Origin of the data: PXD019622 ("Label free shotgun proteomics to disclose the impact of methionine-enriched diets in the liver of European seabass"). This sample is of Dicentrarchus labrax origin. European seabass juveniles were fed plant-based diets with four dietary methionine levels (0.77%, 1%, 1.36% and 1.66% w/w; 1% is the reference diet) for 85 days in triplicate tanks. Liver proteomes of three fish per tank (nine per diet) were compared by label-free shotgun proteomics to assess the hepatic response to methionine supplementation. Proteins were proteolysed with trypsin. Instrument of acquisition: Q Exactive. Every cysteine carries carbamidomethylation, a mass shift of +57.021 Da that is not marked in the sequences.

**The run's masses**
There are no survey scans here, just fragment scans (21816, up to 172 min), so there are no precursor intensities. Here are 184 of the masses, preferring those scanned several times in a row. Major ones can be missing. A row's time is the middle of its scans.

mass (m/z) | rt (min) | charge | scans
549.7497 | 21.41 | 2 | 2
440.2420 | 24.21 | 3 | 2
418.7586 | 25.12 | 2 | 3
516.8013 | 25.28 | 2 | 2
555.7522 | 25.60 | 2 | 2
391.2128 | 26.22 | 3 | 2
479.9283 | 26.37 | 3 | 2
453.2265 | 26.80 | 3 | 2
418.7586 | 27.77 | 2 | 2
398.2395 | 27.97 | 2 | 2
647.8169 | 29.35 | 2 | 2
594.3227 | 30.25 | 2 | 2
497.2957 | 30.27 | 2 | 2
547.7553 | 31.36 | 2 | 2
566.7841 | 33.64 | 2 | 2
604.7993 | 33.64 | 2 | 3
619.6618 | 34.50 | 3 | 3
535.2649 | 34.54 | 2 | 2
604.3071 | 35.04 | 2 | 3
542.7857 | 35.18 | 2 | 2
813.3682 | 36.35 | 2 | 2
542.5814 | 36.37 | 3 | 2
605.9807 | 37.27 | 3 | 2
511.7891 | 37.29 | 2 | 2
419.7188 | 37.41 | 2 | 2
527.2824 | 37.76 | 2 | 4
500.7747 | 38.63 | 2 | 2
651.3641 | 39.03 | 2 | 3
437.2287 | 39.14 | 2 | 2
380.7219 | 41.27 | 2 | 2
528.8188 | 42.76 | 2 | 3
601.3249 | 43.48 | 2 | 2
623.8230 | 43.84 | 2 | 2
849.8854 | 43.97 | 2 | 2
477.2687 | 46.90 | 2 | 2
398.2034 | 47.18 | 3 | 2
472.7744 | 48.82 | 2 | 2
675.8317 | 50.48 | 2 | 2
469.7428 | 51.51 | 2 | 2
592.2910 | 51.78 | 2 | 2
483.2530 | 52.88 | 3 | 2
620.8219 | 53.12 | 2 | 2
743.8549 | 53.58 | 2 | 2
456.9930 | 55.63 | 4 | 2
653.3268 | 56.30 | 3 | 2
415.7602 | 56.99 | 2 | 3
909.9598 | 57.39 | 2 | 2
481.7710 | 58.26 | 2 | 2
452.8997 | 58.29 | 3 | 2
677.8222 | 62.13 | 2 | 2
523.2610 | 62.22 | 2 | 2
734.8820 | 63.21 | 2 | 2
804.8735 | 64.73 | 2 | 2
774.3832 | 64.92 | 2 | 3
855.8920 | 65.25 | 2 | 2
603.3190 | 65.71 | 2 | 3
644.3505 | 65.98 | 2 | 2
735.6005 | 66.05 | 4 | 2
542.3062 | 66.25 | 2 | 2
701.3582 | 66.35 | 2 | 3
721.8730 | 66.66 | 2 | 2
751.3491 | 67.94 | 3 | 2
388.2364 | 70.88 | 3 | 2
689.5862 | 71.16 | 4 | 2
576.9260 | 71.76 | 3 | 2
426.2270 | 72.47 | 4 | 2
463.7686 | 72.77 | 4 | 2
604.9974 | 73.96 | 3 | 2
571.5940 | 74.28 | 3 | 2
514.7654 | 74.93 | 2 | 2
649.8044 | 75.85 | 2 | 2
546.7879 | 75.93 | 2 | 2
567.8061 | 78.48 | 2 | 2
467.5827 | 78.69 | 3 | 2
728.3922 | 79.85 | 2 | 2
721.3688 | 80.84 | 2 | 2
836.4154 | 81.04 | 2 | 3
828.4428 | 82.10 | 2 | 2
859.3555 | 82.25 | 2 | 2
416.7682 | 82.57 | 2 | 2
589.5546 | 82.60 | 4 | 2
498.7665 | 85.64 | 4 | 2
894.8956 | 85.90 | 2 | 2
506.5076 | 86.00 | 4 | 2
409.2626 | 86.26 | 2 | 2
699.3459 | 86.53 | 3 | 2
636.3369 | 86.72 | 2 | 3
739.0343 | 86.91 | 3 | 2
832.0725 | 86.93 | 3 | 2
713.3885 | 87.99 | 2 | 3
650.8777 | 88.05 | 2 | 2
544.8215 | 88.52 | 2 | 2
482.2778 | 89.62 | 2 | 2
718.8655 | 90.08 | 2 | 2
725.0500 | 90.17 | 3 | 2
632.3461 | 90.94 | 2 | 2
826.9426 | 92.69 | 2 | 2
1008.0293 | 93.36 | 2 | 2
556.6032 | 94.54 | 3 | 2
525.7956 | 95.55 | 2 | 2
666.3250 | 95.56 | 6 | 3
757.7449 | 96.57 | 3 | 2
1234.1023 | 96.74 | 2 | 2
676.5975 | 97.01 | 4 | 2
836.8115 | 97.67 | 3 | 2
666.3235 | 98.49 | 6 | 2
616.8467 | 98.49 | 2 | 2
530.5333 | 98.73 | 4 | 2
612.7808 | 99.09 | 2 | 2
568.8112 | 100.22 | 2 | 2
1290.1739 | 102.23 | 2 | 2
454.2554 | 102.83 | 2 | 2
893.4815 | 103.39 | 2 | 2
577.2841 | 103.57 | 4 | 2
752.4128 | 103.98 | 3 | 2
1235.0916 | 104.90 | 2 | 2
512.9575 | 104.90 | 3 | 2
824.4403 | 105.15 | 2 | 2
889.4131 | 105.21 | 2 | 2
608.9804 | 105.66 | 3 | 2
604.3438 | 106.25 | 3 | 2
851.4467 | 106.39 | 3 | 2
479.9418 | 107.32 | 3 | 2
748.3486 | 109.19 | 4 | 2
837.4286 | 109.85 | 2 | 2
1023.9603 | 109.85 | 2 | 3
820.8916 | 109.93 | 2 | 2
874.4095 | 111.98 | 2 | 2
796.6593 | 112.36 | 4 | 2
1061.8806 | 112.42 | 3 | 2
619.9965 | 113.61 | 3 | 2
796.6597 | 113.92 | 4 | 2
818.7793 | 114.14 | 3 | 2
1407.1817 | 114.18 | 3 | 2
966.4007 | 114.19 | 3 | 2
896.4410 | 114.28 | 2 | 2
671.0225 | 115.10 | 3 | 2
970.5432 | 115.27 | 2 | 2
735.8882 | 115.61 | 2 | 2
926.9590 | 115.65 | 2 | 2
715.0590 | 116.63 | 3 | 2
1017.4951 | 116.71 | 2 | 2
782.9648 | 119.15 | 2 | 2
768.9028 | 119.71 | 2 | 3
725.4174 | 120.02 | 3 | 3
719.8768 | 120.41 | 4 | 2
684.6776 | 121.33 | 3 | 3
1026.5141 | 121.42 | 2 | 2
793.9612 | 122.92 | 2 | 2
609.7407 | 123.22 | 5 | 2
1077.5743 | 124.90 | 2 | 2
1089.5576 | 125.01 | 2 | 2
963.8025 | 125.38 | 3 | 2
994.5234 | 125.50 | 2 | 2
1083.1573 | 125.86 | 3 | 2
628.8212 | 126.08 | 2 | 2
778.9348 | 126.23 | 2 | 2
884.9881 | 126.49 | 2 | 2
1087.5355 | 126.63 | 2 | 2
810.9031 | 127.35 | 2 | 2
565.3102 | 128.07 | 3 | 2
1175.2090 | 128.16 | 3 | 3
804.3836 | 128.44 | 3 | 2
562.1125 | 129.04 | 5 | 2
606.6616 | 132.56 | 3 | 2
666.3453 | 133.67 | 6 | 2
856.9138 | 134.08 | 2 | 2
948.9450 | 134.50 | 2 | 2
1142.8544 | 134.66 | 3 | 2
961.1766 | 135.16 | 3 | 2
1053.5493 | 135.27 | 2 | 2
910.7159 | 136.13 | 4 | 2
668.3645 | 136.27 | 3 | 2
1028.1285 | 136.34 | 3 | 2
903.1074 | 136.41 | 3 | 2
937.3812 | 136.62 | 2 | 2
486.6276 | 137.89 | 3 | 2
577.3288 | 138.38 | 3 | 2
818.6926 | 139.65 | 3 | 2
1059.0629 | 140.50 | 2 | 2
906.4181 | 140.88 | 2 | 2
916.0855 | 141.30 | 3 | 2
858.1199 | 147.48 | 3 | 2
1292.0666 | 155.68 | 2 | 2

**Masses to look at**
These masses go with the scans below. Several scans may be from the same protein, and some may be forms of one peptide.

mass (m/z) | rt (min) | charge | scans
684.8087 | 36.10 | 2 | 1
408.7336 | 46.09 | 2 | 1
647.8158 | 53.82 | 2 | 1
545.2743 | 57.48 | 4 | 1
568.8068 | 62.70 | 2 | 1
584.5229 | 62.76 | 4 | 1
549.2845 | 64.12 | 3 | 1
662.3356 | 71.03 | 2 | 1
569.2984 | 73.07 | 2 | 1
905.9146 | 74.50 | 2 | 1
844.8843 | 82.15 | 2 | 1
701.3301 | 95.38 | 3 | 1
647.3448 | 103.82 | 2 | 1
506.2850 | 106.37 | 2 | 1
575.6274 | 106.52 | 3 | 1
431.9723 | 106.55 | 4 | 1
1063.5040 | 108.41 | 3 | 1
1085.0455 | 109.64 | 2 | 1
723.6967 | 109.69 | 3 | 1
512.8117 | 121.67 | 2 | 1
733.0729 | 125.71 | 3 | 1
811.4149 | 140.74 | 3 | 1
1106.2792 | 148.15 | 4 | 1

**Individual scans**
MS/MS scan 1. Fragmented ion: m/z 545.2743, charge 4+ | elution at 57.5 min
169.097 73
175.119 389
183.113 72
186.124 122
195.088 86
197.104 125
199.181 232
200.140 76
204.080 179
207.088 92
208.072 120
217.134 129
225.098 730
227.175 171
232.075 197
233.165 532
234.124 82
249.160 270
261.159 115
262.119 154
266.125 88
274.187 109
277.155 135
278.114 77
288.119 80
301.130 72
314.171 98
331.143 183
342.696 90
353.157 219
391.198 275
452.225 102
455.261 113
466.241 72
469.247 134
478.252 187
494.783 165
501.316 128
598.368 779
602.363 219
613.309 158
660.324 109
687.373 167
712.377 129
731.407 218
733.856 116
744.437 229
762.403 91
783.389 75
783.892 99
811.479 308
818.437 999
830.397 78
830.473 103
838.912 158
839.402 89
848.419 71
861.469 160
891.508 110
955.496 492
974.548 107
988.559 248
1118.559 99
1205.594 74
Marked peaks: y1 = 175.12, a2 = 233.17, b4-18(2+) = 234.12, b2 = 261.16, y2 = 274.19, int SHQ = 353.16, int SHQV = 452.23, int LSHQ = 466.24, y8-18(2+) = 469.25, y8(2+) = 478.25, y4 = 501.32, y5 = 602.36, b5 = 613.31, y11(2+) = 660.32, b6 = 712.38, y6 = 731.41, y12(2+) = 733.86, y13(2+) = 783.39, y13(2+) 13C = 783.89, y7 = 818.44, y14-17(2+) = 838.91, y8 = 955.50, y9 = 1118.56, y10 = 1205.59
Putative peptide: FLSHQVFNSYHSETNIVR
Chance of being right: 0.99
From: Glycine cleavage system P protein (gldc, A0A8C4I757)

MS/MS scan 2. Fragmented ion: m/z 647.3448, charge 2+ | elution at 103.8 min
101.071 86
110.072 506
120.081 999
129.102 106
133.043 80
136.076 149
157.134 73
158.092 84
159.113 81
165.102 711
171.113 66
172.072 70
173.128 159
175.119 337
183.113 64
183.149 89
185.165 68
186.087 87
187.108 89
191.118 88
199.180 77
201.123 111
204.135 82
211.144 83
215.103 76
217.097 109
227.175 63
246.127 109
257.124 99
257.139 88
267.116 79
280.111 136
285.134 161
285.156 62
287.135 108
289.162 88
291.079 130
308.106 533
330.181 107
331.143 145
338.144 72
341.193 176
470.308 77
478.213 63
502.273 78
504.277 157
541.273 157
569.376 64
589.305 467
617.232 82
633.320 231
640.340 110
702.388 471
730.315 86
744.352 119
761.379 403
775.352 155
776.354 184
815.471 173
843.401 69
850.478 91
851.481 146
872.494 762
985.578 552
Marked peaks: no ion series assigned
Putative peptide: no reliable match

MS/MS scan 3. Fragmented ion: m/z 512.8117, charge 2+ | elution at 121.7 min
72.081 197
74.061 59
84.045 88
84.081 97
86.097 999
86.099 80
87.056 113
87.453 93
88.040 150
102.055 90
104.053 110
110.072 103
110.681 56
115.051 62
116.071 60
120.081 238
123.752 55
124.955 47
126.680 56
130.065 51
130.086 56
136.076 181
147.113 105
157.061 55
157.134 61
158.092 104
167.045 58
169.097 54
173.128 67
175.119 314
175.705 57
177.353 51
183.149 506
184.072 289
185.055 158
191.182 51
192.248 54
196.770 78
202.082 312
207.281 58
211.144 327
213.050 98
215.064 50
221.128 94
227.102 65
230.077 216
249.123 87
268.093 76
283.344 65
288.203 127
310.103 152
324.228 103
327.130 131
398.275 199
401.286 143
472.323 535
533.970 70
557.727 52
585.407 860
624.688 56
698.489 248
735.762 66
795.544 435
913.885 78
Marked peaks: immonium L/I = 86.10, a1 = 87.06, immonium D = 88.04, y1-17 = 158.09, y1 = 175.12, int PL-28 = 183.15, a2 = 202.08, int PL = 211.14, b2-17 = 213.05, b2 = 230.08, y2 = 288.20, b3-17 = 310.10, int PLL = 324.23, b3 = 327.13, y7(2+) = 398.28, y3 = 401.29, y4 = 472.32, y5 = 585.41, y6 = 698.49, y7 = 795.54
Putative peptide: NDPLLALLR
Chance of being right: 0.99
From: NADH dehydrogenase [ubiquinone] 1 alpha subcomplex assembly factor 4 (A0A8P4G9C2)

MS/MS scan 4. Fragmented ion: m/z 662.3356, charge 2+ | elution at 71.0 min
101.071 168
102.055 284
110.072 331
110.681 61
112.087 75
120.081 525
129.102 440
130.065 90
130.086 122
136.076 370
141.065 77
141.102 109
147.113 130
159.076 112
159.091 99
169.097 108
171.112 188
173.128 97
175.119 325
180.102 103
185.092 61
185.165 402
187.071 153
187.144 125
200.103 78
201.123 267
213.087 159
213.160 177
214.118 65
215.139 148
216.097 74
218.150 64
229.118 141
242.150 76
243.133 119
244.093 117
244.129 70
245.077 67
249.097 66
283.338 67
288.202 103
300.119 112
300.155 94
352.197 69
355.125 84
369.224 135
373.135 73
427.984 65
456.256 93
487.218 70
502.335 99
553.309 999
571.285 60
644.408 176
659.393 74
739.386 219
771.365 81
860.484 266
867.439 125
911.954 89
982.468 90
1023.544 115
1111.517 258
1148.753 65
Marked peaks: immonium Q = 101.07, immonium E = 102.06, immonium R-17 = 112.09, immonium W = 159.09, y1 = 175.12, a2 = 185.17, b2 = 213.16, y3-17 = 352.20, int EDQ-18 = 355.13, y3 = 369.22, int EDQ = 373.14, y4 = 456.26, y5 = 553.31, y6 = 739.39, b6 = 771.37, y7 = 867.44, y8 = 982.47, y9 = 1111.52
Putative peptide: VLEDQWPSPPR
Chance of being right: 0.99
From: SHC (Src homology 2 domain containing) transforming protein 2 (shc2, A0A8C4DHE1)

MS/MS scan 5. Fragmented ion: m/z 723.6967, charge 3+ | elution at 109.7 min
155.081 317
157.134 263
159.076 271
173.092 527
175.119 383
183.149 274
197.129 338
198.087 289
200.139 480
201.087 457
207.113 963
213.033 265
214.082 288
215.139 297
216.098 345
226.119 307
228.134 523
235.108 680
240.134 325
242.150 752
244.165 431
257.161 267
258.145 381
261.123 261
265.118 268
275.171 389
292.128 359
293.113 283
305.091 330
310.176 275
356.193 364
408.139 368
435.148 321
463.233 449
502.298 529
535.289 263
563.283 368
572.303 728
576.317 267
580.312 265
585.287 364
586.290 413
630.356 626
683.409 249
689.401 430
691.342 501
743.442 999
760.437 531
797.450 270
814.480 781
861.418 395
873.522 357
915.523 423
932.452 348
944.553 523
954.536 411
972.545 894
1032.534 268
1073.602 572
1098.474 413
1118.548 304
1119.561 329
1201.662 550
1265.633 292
Marked peaks: int AGS-18 = 198.09, a2 = 207.11, int AGS = 216.10, b2 = 235.11, y2-18 = 257.16, y2-17 = 258.15, y2 = 275.17, b3 = 292.13, int IQN = 356.19, int YED = 408.14, y4 = 502.30, a6 = 535.29, b6 = 563.28, y5 = 630.36, b7 = 691.34, y6 = 743.44, y7-17 = 797.45, y7 = 814.48, y8 = 915.52, y9-18 = 954.54, y9 = 972.55, b10 = 1098.47
Putative peptide: YAGSALQYEDVGTAIQNLQK
Chance of being right: 0.99
From: Vacuolar protein sorting-associated protein VTA1 homolog (vta1, A0A8C4IG88)

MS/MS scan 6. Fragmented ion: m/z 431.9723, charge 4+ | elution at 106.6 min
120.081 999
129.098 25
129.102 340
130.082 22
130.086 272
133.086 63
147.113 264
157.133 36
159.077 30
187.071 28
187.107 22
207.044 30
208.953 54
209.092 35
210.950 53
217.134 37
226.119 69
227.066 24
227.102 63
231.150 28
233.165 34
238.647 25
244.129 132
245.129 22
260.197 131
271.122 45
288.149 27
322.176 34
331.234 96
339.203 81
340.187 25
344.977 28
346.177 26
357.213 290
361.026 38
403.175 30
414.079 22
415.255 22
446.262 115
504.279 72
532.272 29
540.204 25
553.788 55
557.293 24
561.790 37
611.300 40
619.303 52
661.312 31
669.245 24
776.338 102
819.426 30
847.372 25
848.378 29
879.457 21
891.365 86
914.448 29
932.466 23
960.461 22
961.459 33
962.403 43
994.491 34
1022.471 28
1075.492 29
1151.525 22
Marked peaks: immonium F = 120.08, y1-18 = 129.10, y1-17 = 130.09, y1 = 147.11, int DA-28 = 159.08, int DA = 187.07, int PF-28 = 217.13, b2-18 = 226.12, b2-17 = 227.10, b2 = 244.13, int PF = 245.13, y2 = 260.20, int MR = 288.15, y3 = 331.23, b3-18 = 339.20, b3-17 = 340.19, b3 = 357.21, int DMR = 403.18, y4 = 446.26, b4 = 504.28, int MRPF = 532.27, y9(2+) = 553.79, y5-18 = 557.29, y10(2+) = 611.30, b5 = 619.30, y7 = 819.43
Putative peptide: KDLFDMRPFEDALK
Chance of being right: 0.99
From: SHC (Src homology 2 domain containing) transforming protein 2 (shc2, A0A8C4DHE1)

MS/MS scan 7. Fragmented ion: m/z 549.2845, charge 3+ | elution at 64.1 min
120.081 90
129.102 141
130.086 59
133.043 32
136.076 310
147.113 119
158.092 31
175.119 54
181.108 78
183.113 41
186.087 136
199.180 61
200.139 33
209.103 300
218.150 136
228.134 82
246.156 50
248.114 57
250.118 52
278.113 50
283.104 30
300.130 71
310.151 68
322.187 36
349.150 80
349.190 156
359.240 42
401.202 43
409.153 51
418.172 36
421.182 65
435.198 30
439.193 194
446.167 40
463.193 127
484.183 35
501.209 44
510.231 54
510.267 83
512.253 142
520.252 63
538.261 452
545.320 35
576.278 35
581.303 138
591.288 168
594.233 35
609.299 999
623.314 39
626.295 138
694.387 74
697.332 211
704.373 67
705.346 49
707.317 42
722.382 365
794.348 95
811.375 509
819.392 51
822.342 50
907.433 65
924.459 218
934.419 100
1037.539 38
Marked peaks: y1-18 = 129.10, y1-17 = 130.09, immonium Y = 136.08, y1 = 147.11, int NA-28 = 158.09, a2 = 181.11, int NA = 186.09, y2-18 = 200.14, b2 = 209.10, y2 = 218.15, int LN = 228.13, y4-17(2+) = 248.11, int NY-28 = 250.12, int NY = 278.11, int NAN = 300.13, b3 = 310.15, int ANY = 349.15, y3 = 349.19, int ATEV = 401.20, int NYM = 409.15, b4-18 = 421.18, b4 = 439.19, int NANY = 463.19, a5 = 510.27, y4 = 512.25, b5-18 = 520.25, b5 = 538.26, a6 = 581.30, b6-18 = 591.29, b6 = 609.30, y5 = 626.30, a7 = 694.39, y6 = 697.33, b7-18 = 704.37, b7 = 722.38, y7-17 = 794.35, y7 = 811.38, y8-17 = 907.43, y8 = 924.46, y9 = 1037.54
Putative peptide: HATEVAILNANYMAK
Chance of being right: 0.99
From: Glycine cleavage system P protein (gldc, A0A8C4I757)

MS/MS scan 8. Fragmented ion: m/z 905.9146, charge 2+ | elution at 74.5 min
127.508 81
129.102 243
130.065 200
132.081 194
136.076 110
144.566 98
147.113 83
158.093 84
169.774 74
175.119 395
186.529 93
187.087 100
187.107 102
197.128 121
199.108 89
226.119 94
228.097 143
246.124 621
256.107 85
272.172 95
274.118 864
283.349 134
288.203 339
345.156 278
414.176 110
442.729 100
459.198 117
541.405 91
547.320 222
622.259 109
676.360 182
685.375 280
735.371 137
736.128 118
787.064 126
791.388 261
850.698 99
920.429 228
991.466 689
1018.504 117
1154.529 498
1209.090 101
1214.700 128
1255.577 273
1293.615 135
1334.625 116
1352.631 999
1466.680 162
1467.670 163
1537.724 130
Marked peaks: immonium Y = 136.08, y1-17 = 158.09, y1 = 175.12, int PT = 199.11, a2 = 246.12, b2-18 = 256.11, b2 = 274.12, b3 = 345.16, b4 = 459.20, y5 = 547.32, y6 = 676.36, y7 = 791.39, y8 = 920.43, y9 = 991.47, y10 = 1154.53, y11 = 1255.58, y12-18 = 1334.63, y12 = 1352.63, y13 = 1466.68, y14 = 1537.72
Putative peptide: SWANPTYAEDEGTLTR
Chance of being right: 0.99
From: LIM domain 7a (A0A8C4E5I7)

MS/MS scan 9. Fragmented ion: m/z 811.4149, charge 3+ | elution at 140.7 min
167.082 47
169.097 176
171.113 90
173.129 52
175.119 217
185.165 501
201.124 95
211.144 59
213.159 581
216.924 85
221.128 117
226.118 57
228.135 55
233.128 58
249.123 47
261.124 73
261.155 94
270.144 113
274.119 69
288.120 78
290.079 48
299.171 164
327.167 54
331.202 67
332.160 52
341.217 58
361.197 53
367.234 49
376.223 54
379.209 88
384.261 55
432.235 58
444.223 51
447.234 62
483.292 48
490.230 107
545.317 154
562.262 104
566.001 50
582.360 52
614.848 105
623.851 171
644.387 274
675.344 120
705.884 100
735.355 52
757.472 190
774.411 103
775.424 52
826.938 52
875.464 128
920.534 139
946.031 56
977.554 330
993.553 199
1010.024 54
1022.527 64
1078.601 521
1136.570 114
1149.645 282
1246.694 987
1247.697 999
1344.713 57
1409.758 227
Marked peaks: b2 = 171.11, y2 = 261.16, b3 = 299.17, y3 = 447.23, y4 = 562.26, b6 = 582.36, y5 = 675.34, y6 = 774.41, y7 = 875.46, y8 = 1022.53, y9 = 1136.57
Putative peptide: VAQLGLAAGCNQLNFTVLDWNK
Chance of being right: 0.90
From: Spermidine/spermine N1-acetyltransferase family member 2a, tandem duplicate 2 (sat2a.1, A0A8C4HAK9)
Probable co-eluting peptide: VLYPATGYLVLAWR/2 at m/z 811.46, with y1 = 175.12, b2 = 213.16, y2 = 361.20, b3 = 376.22, y3 = 432.24, y4 = 545.32, y5 = 644.39, y6 = 757.47, y7 = 920.53, y8 = 977.55, y9 = 1078.60, y10 = 1149.65, y11 = 1246.69, y12 = 1409.76

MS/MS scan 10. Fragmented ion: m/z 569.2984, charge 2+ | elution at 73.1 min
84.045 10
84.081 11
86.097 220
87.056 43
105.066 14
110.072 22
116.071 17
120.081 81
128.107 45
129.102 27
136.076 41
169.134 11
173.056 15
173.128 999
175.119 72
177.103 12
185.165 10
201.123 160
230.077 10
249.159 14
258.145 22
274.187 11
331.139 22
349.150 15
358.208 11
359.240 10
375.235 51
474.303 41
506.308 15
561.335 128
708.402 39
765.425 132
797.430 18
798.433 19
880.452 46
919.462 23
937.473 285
Marked peaks: immonium L/I = 86.10, immonium F = 120.08, int GN[+0.9840] = 173.06, a2 = 173.13, y1 = 175.12, b2 = 201.12, int GN[+0.9840]G = 230.08, b3 = 258.15, y2 = 274.19, y3-17 = 358.21, y3 = 375.24, y4 = 474.30, y5 = 561.34, y6 = 708.40, y7 = 765.43, y8 = 880.45, y9-18 = 919.46, y9 = 937.47
Putative peptide: SIGN[+0.9840]GFSVTVR
Chance of being right: 0.99
From: Solute carrier family 25 member 3 (slc25a3a, A0A8C4EJT0)

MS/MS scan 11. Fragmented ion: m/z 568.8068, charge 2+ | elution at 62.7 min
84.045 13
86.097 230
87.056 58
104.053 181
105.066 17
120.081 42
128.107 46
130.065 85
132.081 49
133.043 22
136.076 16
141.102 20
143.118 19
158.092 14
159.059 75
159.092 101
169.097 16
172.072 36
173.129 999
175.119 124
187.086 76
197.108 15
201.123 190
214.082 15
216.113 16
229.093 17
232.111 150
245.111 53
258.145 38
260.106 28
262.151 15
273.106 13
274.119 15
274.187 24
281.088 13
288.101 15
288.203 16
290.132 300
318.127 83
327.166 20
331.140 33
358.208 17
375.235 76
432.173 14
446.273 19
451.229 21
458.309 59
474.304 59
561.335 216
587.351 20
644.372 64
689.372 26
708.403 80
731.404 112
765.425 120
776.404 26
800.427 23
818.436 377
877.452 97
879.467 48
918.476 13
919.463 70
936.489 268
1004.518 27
Against scan 10, this peptide measures about 0.98 Da lighter. The peaks in common include that scan's b3, y1, y2, y3, y4, y5, y6 and y7. Shifted by that mass: that scan's y8 to 879.47, y9 to 936.49.
Marked peaks: immonium L/I = 86.10, immonium N = 87.06, immonium F = 120.08, y1-17 = 158.09, int GN = 172.07, a2 = 173.13, y1 = 175.12, b2 = 201.12, int GNG = 229.09, b3 = 258.15, y2 = 274.19, y3-17 = 358.21, y3 = 375.24, y4 = 474.30, y5 = 561.34, y6 = 708.40, y7 = 765.43, y8 = 879.47, y9-18 = 918.48, y9-17 = 919.46, y9 = 936.49
Putative peptide: SIGNGFSVTVR
Chance of being right: 0.99
From: Solute carrier family 25 member 3 (slc25a3a, A0A8C4EJT0)
Probable co-eluting peptide: CVTSGWGLTR/2 at m/z 568.78, with b2 = 260.11, y4 = 446.27, y6 = 689.37, y7 = 776.40, y8 = 877.45

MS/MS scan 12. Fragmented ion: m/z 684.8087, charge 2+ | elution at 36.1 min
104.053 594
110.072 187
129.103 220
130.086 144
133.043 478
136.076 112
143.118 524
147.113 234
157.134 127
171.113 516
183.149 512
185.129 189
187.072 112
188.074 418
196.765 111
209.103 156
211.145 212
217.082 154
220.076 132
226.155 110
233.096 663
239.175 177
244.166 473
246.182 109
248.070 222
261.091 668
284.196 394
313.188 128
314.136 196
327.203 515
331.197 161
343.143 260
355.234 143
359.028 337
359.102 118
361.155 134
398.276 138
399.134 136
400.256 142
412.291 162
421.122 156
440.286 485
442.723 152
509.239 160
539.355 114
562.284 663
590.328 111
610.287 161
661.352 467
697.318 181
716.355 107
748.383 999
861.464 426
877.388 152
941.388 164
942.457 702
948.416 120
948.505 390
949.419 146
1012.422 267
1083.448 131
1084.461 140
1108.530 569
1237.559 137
Marked peaks: immonium M = 104.05, y1-18 = 129.10, y1-17 = 130.09, immonium C(cam) = 133.04, y1 = 147.11, y2-18 = 226.16, a2 = 233.10, y2 = 244.17, b2 = 261.09, y3-18 = 313.19, y3 = 331.20, int CSL-18 = 343.14, int CSL = 361.16, b3 = 421.12, y6 = 562.28, y12-18(2+) = 610.29, y7 = 661.35, y8 = 748.38, y9 = 861.46, y10 = 948.51, y11 = 1108.53
Putative peptide: MECSLSVSGSSPK
Chance of being right: 0.99
From: Ig-like domain-containing protein (A0A8C4IYC4)
Probable co-eluting peptide: GILAADESTGTM[+15.9949]GK/2 at m/z 683.83, with b2 = 171.11, b3 = 284.20, b4 = 355.23, y5 = 509.24, y7 = 697.32, y9 = 941.39, y10 = 1012.42

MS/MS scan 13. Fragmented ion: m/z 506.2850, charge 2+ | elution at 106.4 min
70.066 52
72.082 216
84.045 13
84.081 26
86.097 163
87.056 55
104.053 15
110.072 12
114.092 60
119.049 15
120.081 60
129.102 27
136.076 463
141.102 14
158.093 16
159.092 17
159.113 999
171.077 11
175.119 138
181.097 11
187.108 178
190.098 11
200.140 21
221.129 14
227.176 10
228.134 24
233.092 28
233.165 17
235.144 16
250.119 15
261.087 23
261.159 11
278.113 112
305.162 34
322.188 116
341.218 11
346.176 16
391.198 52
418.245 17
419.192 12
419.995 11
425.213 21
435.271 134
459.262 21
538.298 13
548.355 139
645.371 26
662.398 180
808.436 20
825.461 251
Marked peaks: no ion series assigned
Putative peptide: unassigned

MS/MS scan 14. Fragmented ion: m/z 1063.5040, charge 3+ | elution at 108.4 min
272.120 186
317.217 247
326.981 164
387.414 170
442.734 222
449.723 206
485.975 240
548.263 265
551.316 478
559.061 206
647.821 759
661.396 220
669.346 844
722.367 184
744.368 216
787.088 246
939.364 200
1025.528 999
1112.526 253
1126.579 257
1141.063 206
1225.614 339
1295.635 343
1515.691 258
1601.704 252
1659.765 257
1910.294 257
Marked peaks: y3 = 317.22, y5 = 551.32, b12-18(2+) = 647.82, b6 = 669.35, y9 = 1025.53, b10 = 1112.53, y10 = 1126.58, b11 = 1225.61
Putative peptide: [-17.0265]-QVIAHHPMQSISFASGGDTDTPDYVAYVAK
Chance of being right: 0.60
Other possibilities: something unlisted (prob. 0.40)
From: SHC (Src homology 2 domain containing) transforming protein 2 (shc2, A0A8C4DHE1), if the peptide is right

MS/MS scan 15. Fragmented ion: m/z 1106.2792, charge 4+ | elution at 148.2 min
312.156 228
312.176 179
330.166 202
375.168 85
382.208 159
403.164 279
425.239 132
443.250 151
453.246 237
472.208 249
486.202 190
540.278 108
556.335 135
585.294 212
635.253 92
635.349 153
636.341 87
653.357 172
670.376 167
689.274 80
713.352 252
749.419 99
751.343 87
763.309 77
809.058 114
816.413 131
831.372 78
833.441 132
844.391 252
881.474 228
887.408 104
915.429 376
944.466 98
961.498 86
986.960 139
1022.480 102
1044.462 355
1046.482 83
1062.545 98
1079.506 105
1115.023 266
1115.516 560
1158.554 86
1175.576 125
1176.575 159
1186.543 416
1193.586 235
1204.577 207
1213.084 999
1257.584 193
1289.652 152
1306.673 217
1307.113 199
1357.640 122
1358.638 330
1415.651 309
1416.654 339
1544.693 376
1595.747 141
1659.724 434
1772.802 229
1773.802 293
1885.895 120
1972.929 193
Marked peaks: b3-18 = 312.16, y2 = 312.18, b3 = 330.17, int PVAN = 382.21, int ICE = 403.16, b4-18 = 425.24, b4 = 443.25, int PVANA = 453.25, y3 = 472.21, int PVANAS = 540.28, b5 = 556.34, y4 = 585.29, b6-17 = 653.36, b6 = 670.38, y5 = 713.35, y23(3+) = 809.06, b7-17 = 816.41, b7 = 833.44, y6 = 844.39, y7 = 915.43, b8-17 = 944.47, b8 = 961.50, y18(2+) = 986.96, y19(2+) = 1022.48, y8 = 1044.46, b9 = 1062.55, y20(2+) = 1079.51, y21(2+) = 1115.02, y9 = 1115.52, b10-18 = 1175.58, b10-18 13C = 1176.58, y10 = 1186.54, b10 = 1193.59, y23-17(2+) = 1204.58, y23(2+) = 1213.08, y11 = 1257.58, b11-17 = 1289.65, b11 = 1306.67, y25(2+) = 1307.11, y26(2+) = 1357.64, y12 = 1358.64, y13 = 1415.65, y13 13C = 1416.65, y14 = 1544.69, b13 = 1595.75, y15 = 1659.72, y16 = 1772.80, y16 13C = 1773.80, y17 = 1885.90, y18 = 1972.93
Putative peptide: LESLLNYQTMICEITGMPVANASLLDEGTAAAEAMQLCHR
Chance of being right: 0.99
From: Glycine cleavage system P protein (gldc, A0A8C4I757)

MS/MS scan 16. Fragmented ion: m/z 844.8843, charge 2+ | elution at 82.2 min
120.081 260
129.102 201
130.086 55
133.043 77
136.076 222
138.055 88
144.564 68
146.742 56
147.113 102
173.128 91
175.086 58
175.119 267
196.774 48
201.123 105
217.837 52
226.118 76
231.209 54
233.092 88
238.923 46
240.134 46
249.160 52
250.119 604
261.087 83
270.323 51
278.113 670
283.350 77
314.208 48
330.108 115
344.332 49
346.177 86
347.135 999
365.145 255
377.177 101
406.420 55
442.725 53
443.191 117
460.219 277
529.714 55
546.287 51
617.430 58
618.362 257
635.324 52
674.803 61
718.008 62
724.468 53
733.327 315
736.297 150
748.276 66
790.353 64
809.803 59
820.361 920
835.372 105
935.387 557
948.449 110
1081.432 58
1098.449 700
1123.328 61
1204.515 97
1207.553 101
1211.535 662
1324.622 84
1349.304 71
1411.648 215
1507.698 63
Marked peaks: immonium C(cam) = 133.04, immonium Y = 136.08, int SI-28 = 173.13, y1 = 175.12, int SI = 201.12, a2 = 250.12, b2-17 = 261.09, b2 = 278.11, int SIL = 314.21, b3-18 = 347.14, b3 = 365.15, y3 = 377.18, b4-18 = 460.22, y6 = 733.33, y7 = 820.36, y8 = 935.39, y9-17 = 1081.43, y9 = 1098.45, y10 = 1211.54, y11 = 1324.62, y12 = 1411.65
Putative peptide: NYSILYDSPCVSDR
Chance of being right: 0.99
From: Ectonucleoside triphosphate diphosphohydrolase 1 (entpd1, A0A8C4HEC3)

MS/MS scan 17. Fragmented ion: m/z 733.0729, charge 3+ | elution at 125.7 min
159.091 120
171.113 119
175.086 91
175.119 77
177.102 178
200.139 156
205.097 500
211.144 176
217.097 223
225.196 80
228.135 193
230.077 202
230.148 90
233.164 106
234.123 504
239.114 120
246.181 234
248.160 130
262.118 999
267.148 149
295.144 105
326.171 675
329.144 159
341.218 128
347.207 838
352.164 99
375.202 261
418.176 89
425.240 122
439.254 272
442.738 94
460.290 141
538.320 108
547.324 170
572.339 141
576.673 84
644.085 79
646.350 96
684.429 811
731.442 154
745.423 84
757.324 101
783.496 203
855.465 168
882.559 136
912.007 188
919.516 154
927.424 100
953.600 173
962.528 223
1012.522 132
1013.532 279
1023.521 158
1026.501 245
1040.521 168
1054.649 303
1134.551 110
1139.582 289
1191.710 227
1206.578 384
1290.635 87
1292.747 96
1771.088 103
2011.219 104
Marked peaks: a2 = 177.10, b2 = 205.10, int GGI = 228.14, a3 = 234.12, y2 = 246.18, b3 = 262.12, int PLD = 326.17, int GGIL = 341.22, a4 = 347.21, b4 = 375.20, int LSCG = 418.18, int VPLD = 425.24, int PLDL = 439.25, int PLDLV = 538.32, y6 = 684.43, y7 = 783.50, y16(2+) = 855.47, y8 = 882.56, y17(2+) = 912.01, y9 = 953.60, y10 = 1054.65, y11 = 1191.71, y12 = 1292.75
Putative peptide: FGGILSCGLTHTAVVPLDLVK
Chance of being right: 0.99
From: Solute carrier family 25 member 3 (slc25a3a, A0A8C4EJT0)

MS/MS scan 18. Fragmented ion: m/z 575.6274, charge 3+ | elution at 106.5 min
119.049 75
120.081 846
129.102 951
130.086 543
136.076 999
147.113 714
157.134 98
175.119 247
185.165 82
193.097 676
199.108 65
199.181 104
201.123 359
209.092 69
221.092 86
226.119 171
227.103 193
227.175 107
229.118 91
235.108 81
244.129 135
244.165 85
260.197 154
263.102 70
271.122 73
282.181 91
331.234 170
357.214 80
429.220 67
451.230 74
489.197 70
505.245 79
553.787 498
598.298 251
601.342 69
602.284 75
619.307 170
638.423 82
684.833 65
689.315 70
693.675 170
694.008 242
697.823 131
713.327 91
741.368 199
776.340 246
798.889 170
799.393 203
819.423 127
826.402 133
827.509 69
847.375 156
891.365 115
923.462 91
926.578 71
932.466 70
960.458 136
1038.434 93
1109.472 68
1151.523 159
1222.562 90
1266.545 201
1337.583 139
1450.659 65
Same neutral mass as scan 6, in a different charge state and at about the same time. Recurring here: that scan's b2, b3, b5, y1, y2, y3, y7 and y9(2+).
Marked peaks: immonium F = 120.08, y1-18 = 129.10, y1-17 = 130.09, y1 = 147.11, b2-18 = 226.12, b2-17 = 227.10, b2 = 244.13, y2 = 260.20, y3 = 331.23, b3 = 357.21, int PFED = 489.20, y9(2+) = 553.79, b5-17 = 602.28, b5 = 619.31, y11(2+) = 684.83, b11-17(2+) = 689.32, b11(2+) = 697.82, y13(2+) = 798.89, y13(2+) 13C = 799.39, y7 = 819.42
Putative peptide: KDLFDMRPFEDALK
Chance of being right: 0.99
From: SHC (Src homology 2 domain containing) transforming protein 2 (shc2, A0A8C4DHE1)

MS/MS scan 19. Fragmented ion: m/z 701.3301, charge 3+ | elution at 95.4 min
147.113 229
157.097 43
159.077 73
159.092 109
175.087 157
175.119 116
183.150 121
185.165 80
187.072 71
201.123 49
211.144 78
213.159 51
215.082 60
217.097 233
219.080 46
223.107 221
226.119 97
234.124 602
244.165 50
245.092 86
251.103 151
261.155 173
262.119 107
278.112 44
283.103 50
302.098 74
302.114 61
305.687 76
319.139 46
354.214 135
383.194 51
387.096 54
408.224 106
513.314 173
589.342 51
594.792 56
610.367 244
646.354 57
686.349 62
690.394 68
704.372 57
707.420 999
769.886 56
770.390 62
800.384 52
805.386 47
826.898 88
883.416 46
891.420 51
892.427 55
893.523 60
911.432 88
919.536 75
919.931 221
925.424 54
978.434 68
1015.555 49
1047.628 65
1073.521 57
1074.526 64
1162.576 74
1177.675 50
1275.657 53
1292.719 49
Marked peaks: y1 = 175.12, a2 = 223.11, b2 = 251.10, y5(2+) = 305.69, y6(2+) = 354.21, y4 = 513.31, y5 = 610.37, y6-17 = 690.39, y6 = 707.42, y8 = 893.52
Putative peptide: SYIGMGYYNCSVPPPIQR
Chance of being right: 0.90
From: Glycine cleavage system P protein (gldc, A0A8C4I757)

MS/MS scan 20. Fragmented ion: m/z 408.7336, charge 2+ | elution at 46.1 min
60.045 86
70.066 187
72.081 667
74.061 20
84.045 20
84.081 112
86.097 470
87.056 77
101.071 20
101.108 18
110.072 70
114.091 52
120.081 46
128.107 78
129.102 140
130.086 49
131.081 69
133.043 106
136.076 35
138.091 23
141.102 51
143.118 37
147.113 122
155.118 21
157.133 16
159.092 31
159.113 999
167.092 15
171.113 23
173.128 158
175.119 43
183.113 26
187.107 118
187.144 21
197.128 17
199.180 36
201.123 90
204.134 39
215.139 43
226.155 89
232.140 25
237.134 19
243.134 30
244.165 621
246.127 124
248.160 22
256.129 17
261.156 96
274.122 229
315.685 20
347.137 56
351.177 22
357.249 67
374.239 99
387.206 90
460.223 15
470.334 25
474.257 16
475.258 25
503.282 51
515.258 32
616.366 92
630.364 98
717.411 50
Marked peaks: a1 = 60.05, immonium P = 70.07, immonium V = 72.08, immonium K-17 = 84.08, immonium L/I = 86.10, immonium K = 101.11, y1-18 = 129.10, y1-17 = 130.09, immonium C(cam) = 133.04, y1 = 147.11, a2 = 159.11, b2 = 187.11, y2-18 = 226.16, y2 = 244.17, int CL-28 = 246.13, int CL = 274.12, y5(2+) = 315.69, b3 = 347.14, y3 = 357.25, int CLI = 387.21, b4 = 460.22, y4 = 470.33, y5 = 630.36
Putative peptide: SVCLIPK
Chance of being right: 0.90
From: Glycine cleavage system P protein (gldc, A0A8C4I757)

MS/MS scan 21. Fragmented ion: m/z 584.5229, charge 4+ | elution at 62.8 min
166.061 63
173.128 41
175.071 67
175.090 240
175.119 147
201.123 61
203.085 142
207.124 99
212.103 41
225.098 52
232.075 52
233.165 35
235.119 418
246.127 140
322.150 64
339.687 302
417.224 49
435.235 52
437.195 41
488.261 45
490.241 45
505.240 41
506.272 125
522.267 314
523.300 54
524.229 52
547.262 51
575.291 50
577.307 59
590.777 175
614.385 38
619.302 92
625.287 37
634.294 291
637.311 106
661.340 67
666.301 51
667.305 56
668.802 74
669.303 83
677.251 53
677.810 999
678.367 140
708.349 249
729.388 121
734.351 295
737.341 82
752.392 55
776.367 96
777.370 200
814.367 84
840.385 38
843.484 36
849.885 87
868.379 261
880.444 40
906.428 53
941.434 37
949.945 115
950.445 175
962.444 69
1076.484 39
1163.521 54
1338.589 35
Marked peaks: int SL-28 = 173.13, int SS = 175.07, a2 = 175.09, y1 = 175.12, int SL = 201.12, b2 = 203.09, int PH-28 = 207.12, int HS = 225.10, int AC = 232.08, int PH = 235.12, int PHS = 322.15, y5(2+) = 339.69, int RPY = 417.22, int PHSL = 435.24, b4 = 437.20, y7(2+) = 490.24, y4-17 = 505.24, int PHSLA = 506.27, y4 = 522.27, b5 = 524.23, y8(2+) = 547.26, y9(2+) = 590.78, b6-18 = 619.30, y10-18(2+) = 625.29, y10(2+) = 634.29, b6 = 637.31, y5-17 = 661.34, int PHSLAC = 666.30, y11-18(2+) = 668.80, y11-17(2+) = 669.30, y11(2+) = 677.81, y5 = 678.37, b7 = 708.35, y12(2+) = 734.35, y6-17 = 776.37, y13(2+) = 814.37, a8 = 840.39, y14(2+) = 849.89, b8 = 868.38, y15(2+) = 906.43, y16-17(2+) = 941.43, y16(2+) = 949.95, y16(2+) 13C = 950.45, y7-17 = 962.44, y8-17 = 1076.48, y9-17 = 1163.52, b13-18 = 1338.59
Putative peptide: MAPHSLACISSSNWDRPYSR
Chance of being right: 0.99
From: Glycine cleavage system P protein (gldc, A0A8C4I757)

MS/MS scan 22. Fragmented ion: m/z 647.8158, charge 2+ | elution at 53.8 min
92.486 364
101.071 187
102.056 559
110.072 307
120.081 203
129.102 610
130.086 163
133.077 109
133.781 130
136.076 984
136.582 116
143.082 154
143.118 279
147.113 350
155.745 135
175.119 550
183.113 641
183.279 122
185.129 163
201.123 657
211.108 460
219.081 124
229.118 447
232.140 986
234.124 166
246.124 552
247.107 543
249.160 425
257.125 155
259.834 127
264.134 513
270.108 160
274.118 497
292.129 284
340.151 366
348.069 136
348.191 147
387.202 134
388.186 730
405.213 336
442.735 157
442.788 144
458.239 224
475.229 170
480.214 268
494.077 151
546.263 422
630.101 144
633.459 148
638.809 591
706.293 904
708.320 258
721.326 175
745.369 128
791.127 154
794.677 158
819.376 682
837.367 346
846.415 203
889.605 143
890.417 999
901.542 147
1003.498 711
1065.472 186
Marked peaks: a1 = 101.07, immonium Y = 136.08, y1 = 175.12, int LA = 185.13, y2 = 232.14, a2 = 264.13, b2-18 = 274.12, b2 = 292.13, int YLA = 348.19, b3-18 = 387.20, b3-17 = 388.19, b3 = 405.21, b4-18 = 458.24, y4 = 475.23, y5 = 546.26, precursor-18(2+) = 638.81, y6 = 706.29, y7 = 819.38, y8 = 890.42, y9 = 1003.50
Putative peptide: QYLALCAQDGR
Chance of being right: 0.99
From: WD repeat domain 43 (wdr43, A0A8C4NTQ6)

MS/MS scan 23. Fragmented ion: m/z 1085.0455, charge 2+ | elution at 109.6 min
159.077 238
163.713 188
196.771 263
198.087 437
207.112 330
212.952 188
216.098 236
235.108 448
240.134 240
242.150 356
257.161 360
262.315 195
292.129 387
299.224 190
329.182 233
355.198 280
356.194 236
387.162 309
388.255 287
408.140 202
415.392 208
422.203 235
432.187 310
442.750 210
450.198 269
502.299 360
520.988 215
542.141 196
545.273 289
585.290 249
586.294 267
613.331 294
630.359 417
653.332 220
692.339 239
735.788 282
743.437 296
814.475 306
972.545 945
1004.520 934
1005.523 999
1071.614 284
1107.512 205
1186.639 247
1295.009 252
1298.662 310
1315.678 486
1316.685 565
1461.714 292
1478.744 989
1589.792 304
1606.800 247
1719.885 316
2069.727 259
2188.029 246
The same neutral mass as scan 5, in a different charge state and at about the same time. Shared peaks include scan 5's b2, b3, y4, y5, y6, y7 and y9.
Marked peaks: int SA = 159.08, int AGS-18 = 198.09, a2 = 207.11, int AGS = 216.10, b2 = 235.11, int LQ = 242.15, y2-18 = 257.16, b3 = 292.13, int GSAL = 329.18, int IQN = 356.19, y3 = 388.26, int YED = 408.14, a5 = 422.20, b5-18 = 432.19, b5 = 450.20, y4 = 502.30, b6-18 = 545.27, y5-17 = 613.33, y5 = 630.36, y6 = 743.44, y7 = 814.48, y9 = 972.55, y10 = 1071.61, y11 = 1186.64, y12-17 = 1298.66, y12 = 1315.68, y12 13C = 1316.69, y13-17 = 1461.71, y13 = 1478.74, y14-17 = 1589.79, y14 = 1606.80, y15 = 1719.89
Putative peptide: YAGSALQYEDVGTAIQNLQK
Chance of being right: 0.99
From: Vacuolar protein sorting-associated protein VTA1 homolog (vta1, A0A8C4IG88)

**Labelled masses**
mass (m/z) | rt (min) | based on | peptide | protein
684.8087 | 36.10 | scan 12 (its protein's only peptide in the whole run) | MECSLSVSGSSPK | Ig-like domain-containing protein (A0A8C4IYC4) (rests on one peptide)
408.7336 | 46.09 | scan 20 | SVCLIPK | gldc
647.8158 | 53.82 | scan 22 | QYLALCAQDGR | wdr43
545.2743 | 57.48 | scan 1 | FLSHQVFNSYHSETNIVR | gldc
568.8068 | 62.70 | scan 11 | SIGNGFSVTVR | slc25a3a
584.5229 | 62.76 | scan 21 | MAPHSLACISSSNWDRPYSR | gldc
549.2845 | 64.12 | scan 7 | HATEVAILNANYMAK | gldc
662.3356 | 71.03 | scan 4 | VLEDQWPSPPR | shc2
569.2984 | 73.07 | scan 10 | SIGN[+0.9840]GFSVTVR | slc25a3a
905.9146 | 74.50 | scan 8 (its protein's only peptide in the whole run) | SWANPTYAEDEGTLTR | LIM domain 7a (A0A8C4E5I7) (rests on one peptide)
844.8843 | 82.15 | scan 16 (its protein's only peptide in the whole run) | NYSILYDSPCVSDR | entpd1 (rests on one peptide)
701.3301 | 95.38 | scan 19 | SYIGMGYYNCSVPPPIQR | gldc
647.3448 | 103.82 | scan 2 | unlabelled | -
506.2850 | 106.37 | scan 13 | unlabelled | -
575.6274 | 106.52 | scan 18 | KDLFDMRPFEDALK | shc2
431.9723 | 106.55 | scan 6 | KDLFDMRPFEDALK | shc2
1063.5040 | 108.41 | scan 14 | [-17.0265]-QVIAHHPMQSISFASGGDTDTPDYVAYVAK (uncertain) | shc2, if the peptide is right
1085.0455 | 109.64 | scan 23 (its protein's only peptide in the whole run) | YAGSALQYEDVGTAIQNLQK | vta1 (rests on one peptide)
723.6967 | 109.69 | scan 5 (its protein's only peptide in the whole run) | YAGSALQYEDVGTAIQNLQK | vta1 (rests on one peptide)
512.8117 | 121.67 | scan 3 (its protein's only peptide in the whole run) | NDPLLALLR | NADH dehydrogenase [ubiquinone] 1 alpha subcomplex assembly factor 4 (A0A8P4G9C2) (rests on one peptide)
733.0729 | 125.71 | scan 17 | FGGILSCGLTHTAVVPLDLVK | slc25a3a
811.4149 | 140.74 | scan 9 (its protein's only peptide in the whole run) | VAQLGLAAGCNQLNFTVLDWNK | sat2a.1 (rests on one peptide)
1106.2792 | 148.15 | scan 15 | LESLLNYQTMICEITGMPVANASLLDEGTAAAEAMQLCHR | gldc

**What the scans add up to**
- Scans 1, 7, 15, 19, 20 and 21: 6 peptides of Glycine cleavage system P protein (gldc, A0A8C4I757). These scans cover residues 143-160, 184-223, 530-547, 653-659, 839-853 and 958-977 of its 1030 residues.
- Scans 4, 6 and 18: 2 peptides of SHC (Src homology 2 domain containing) transforming protein 2 (shc2, A0A8C4DHE1). These scans cover residues 562-575 and 597-607 of its 719 residues. Scan 14 may belong here too.
- Scans 10, 11 and 17: 2 peptides of Solute carrier family 25 member 3 (slc25a3a, A0A8C4EJT0). These scans cover residues 65-85 and 97-107 of its 357 residues.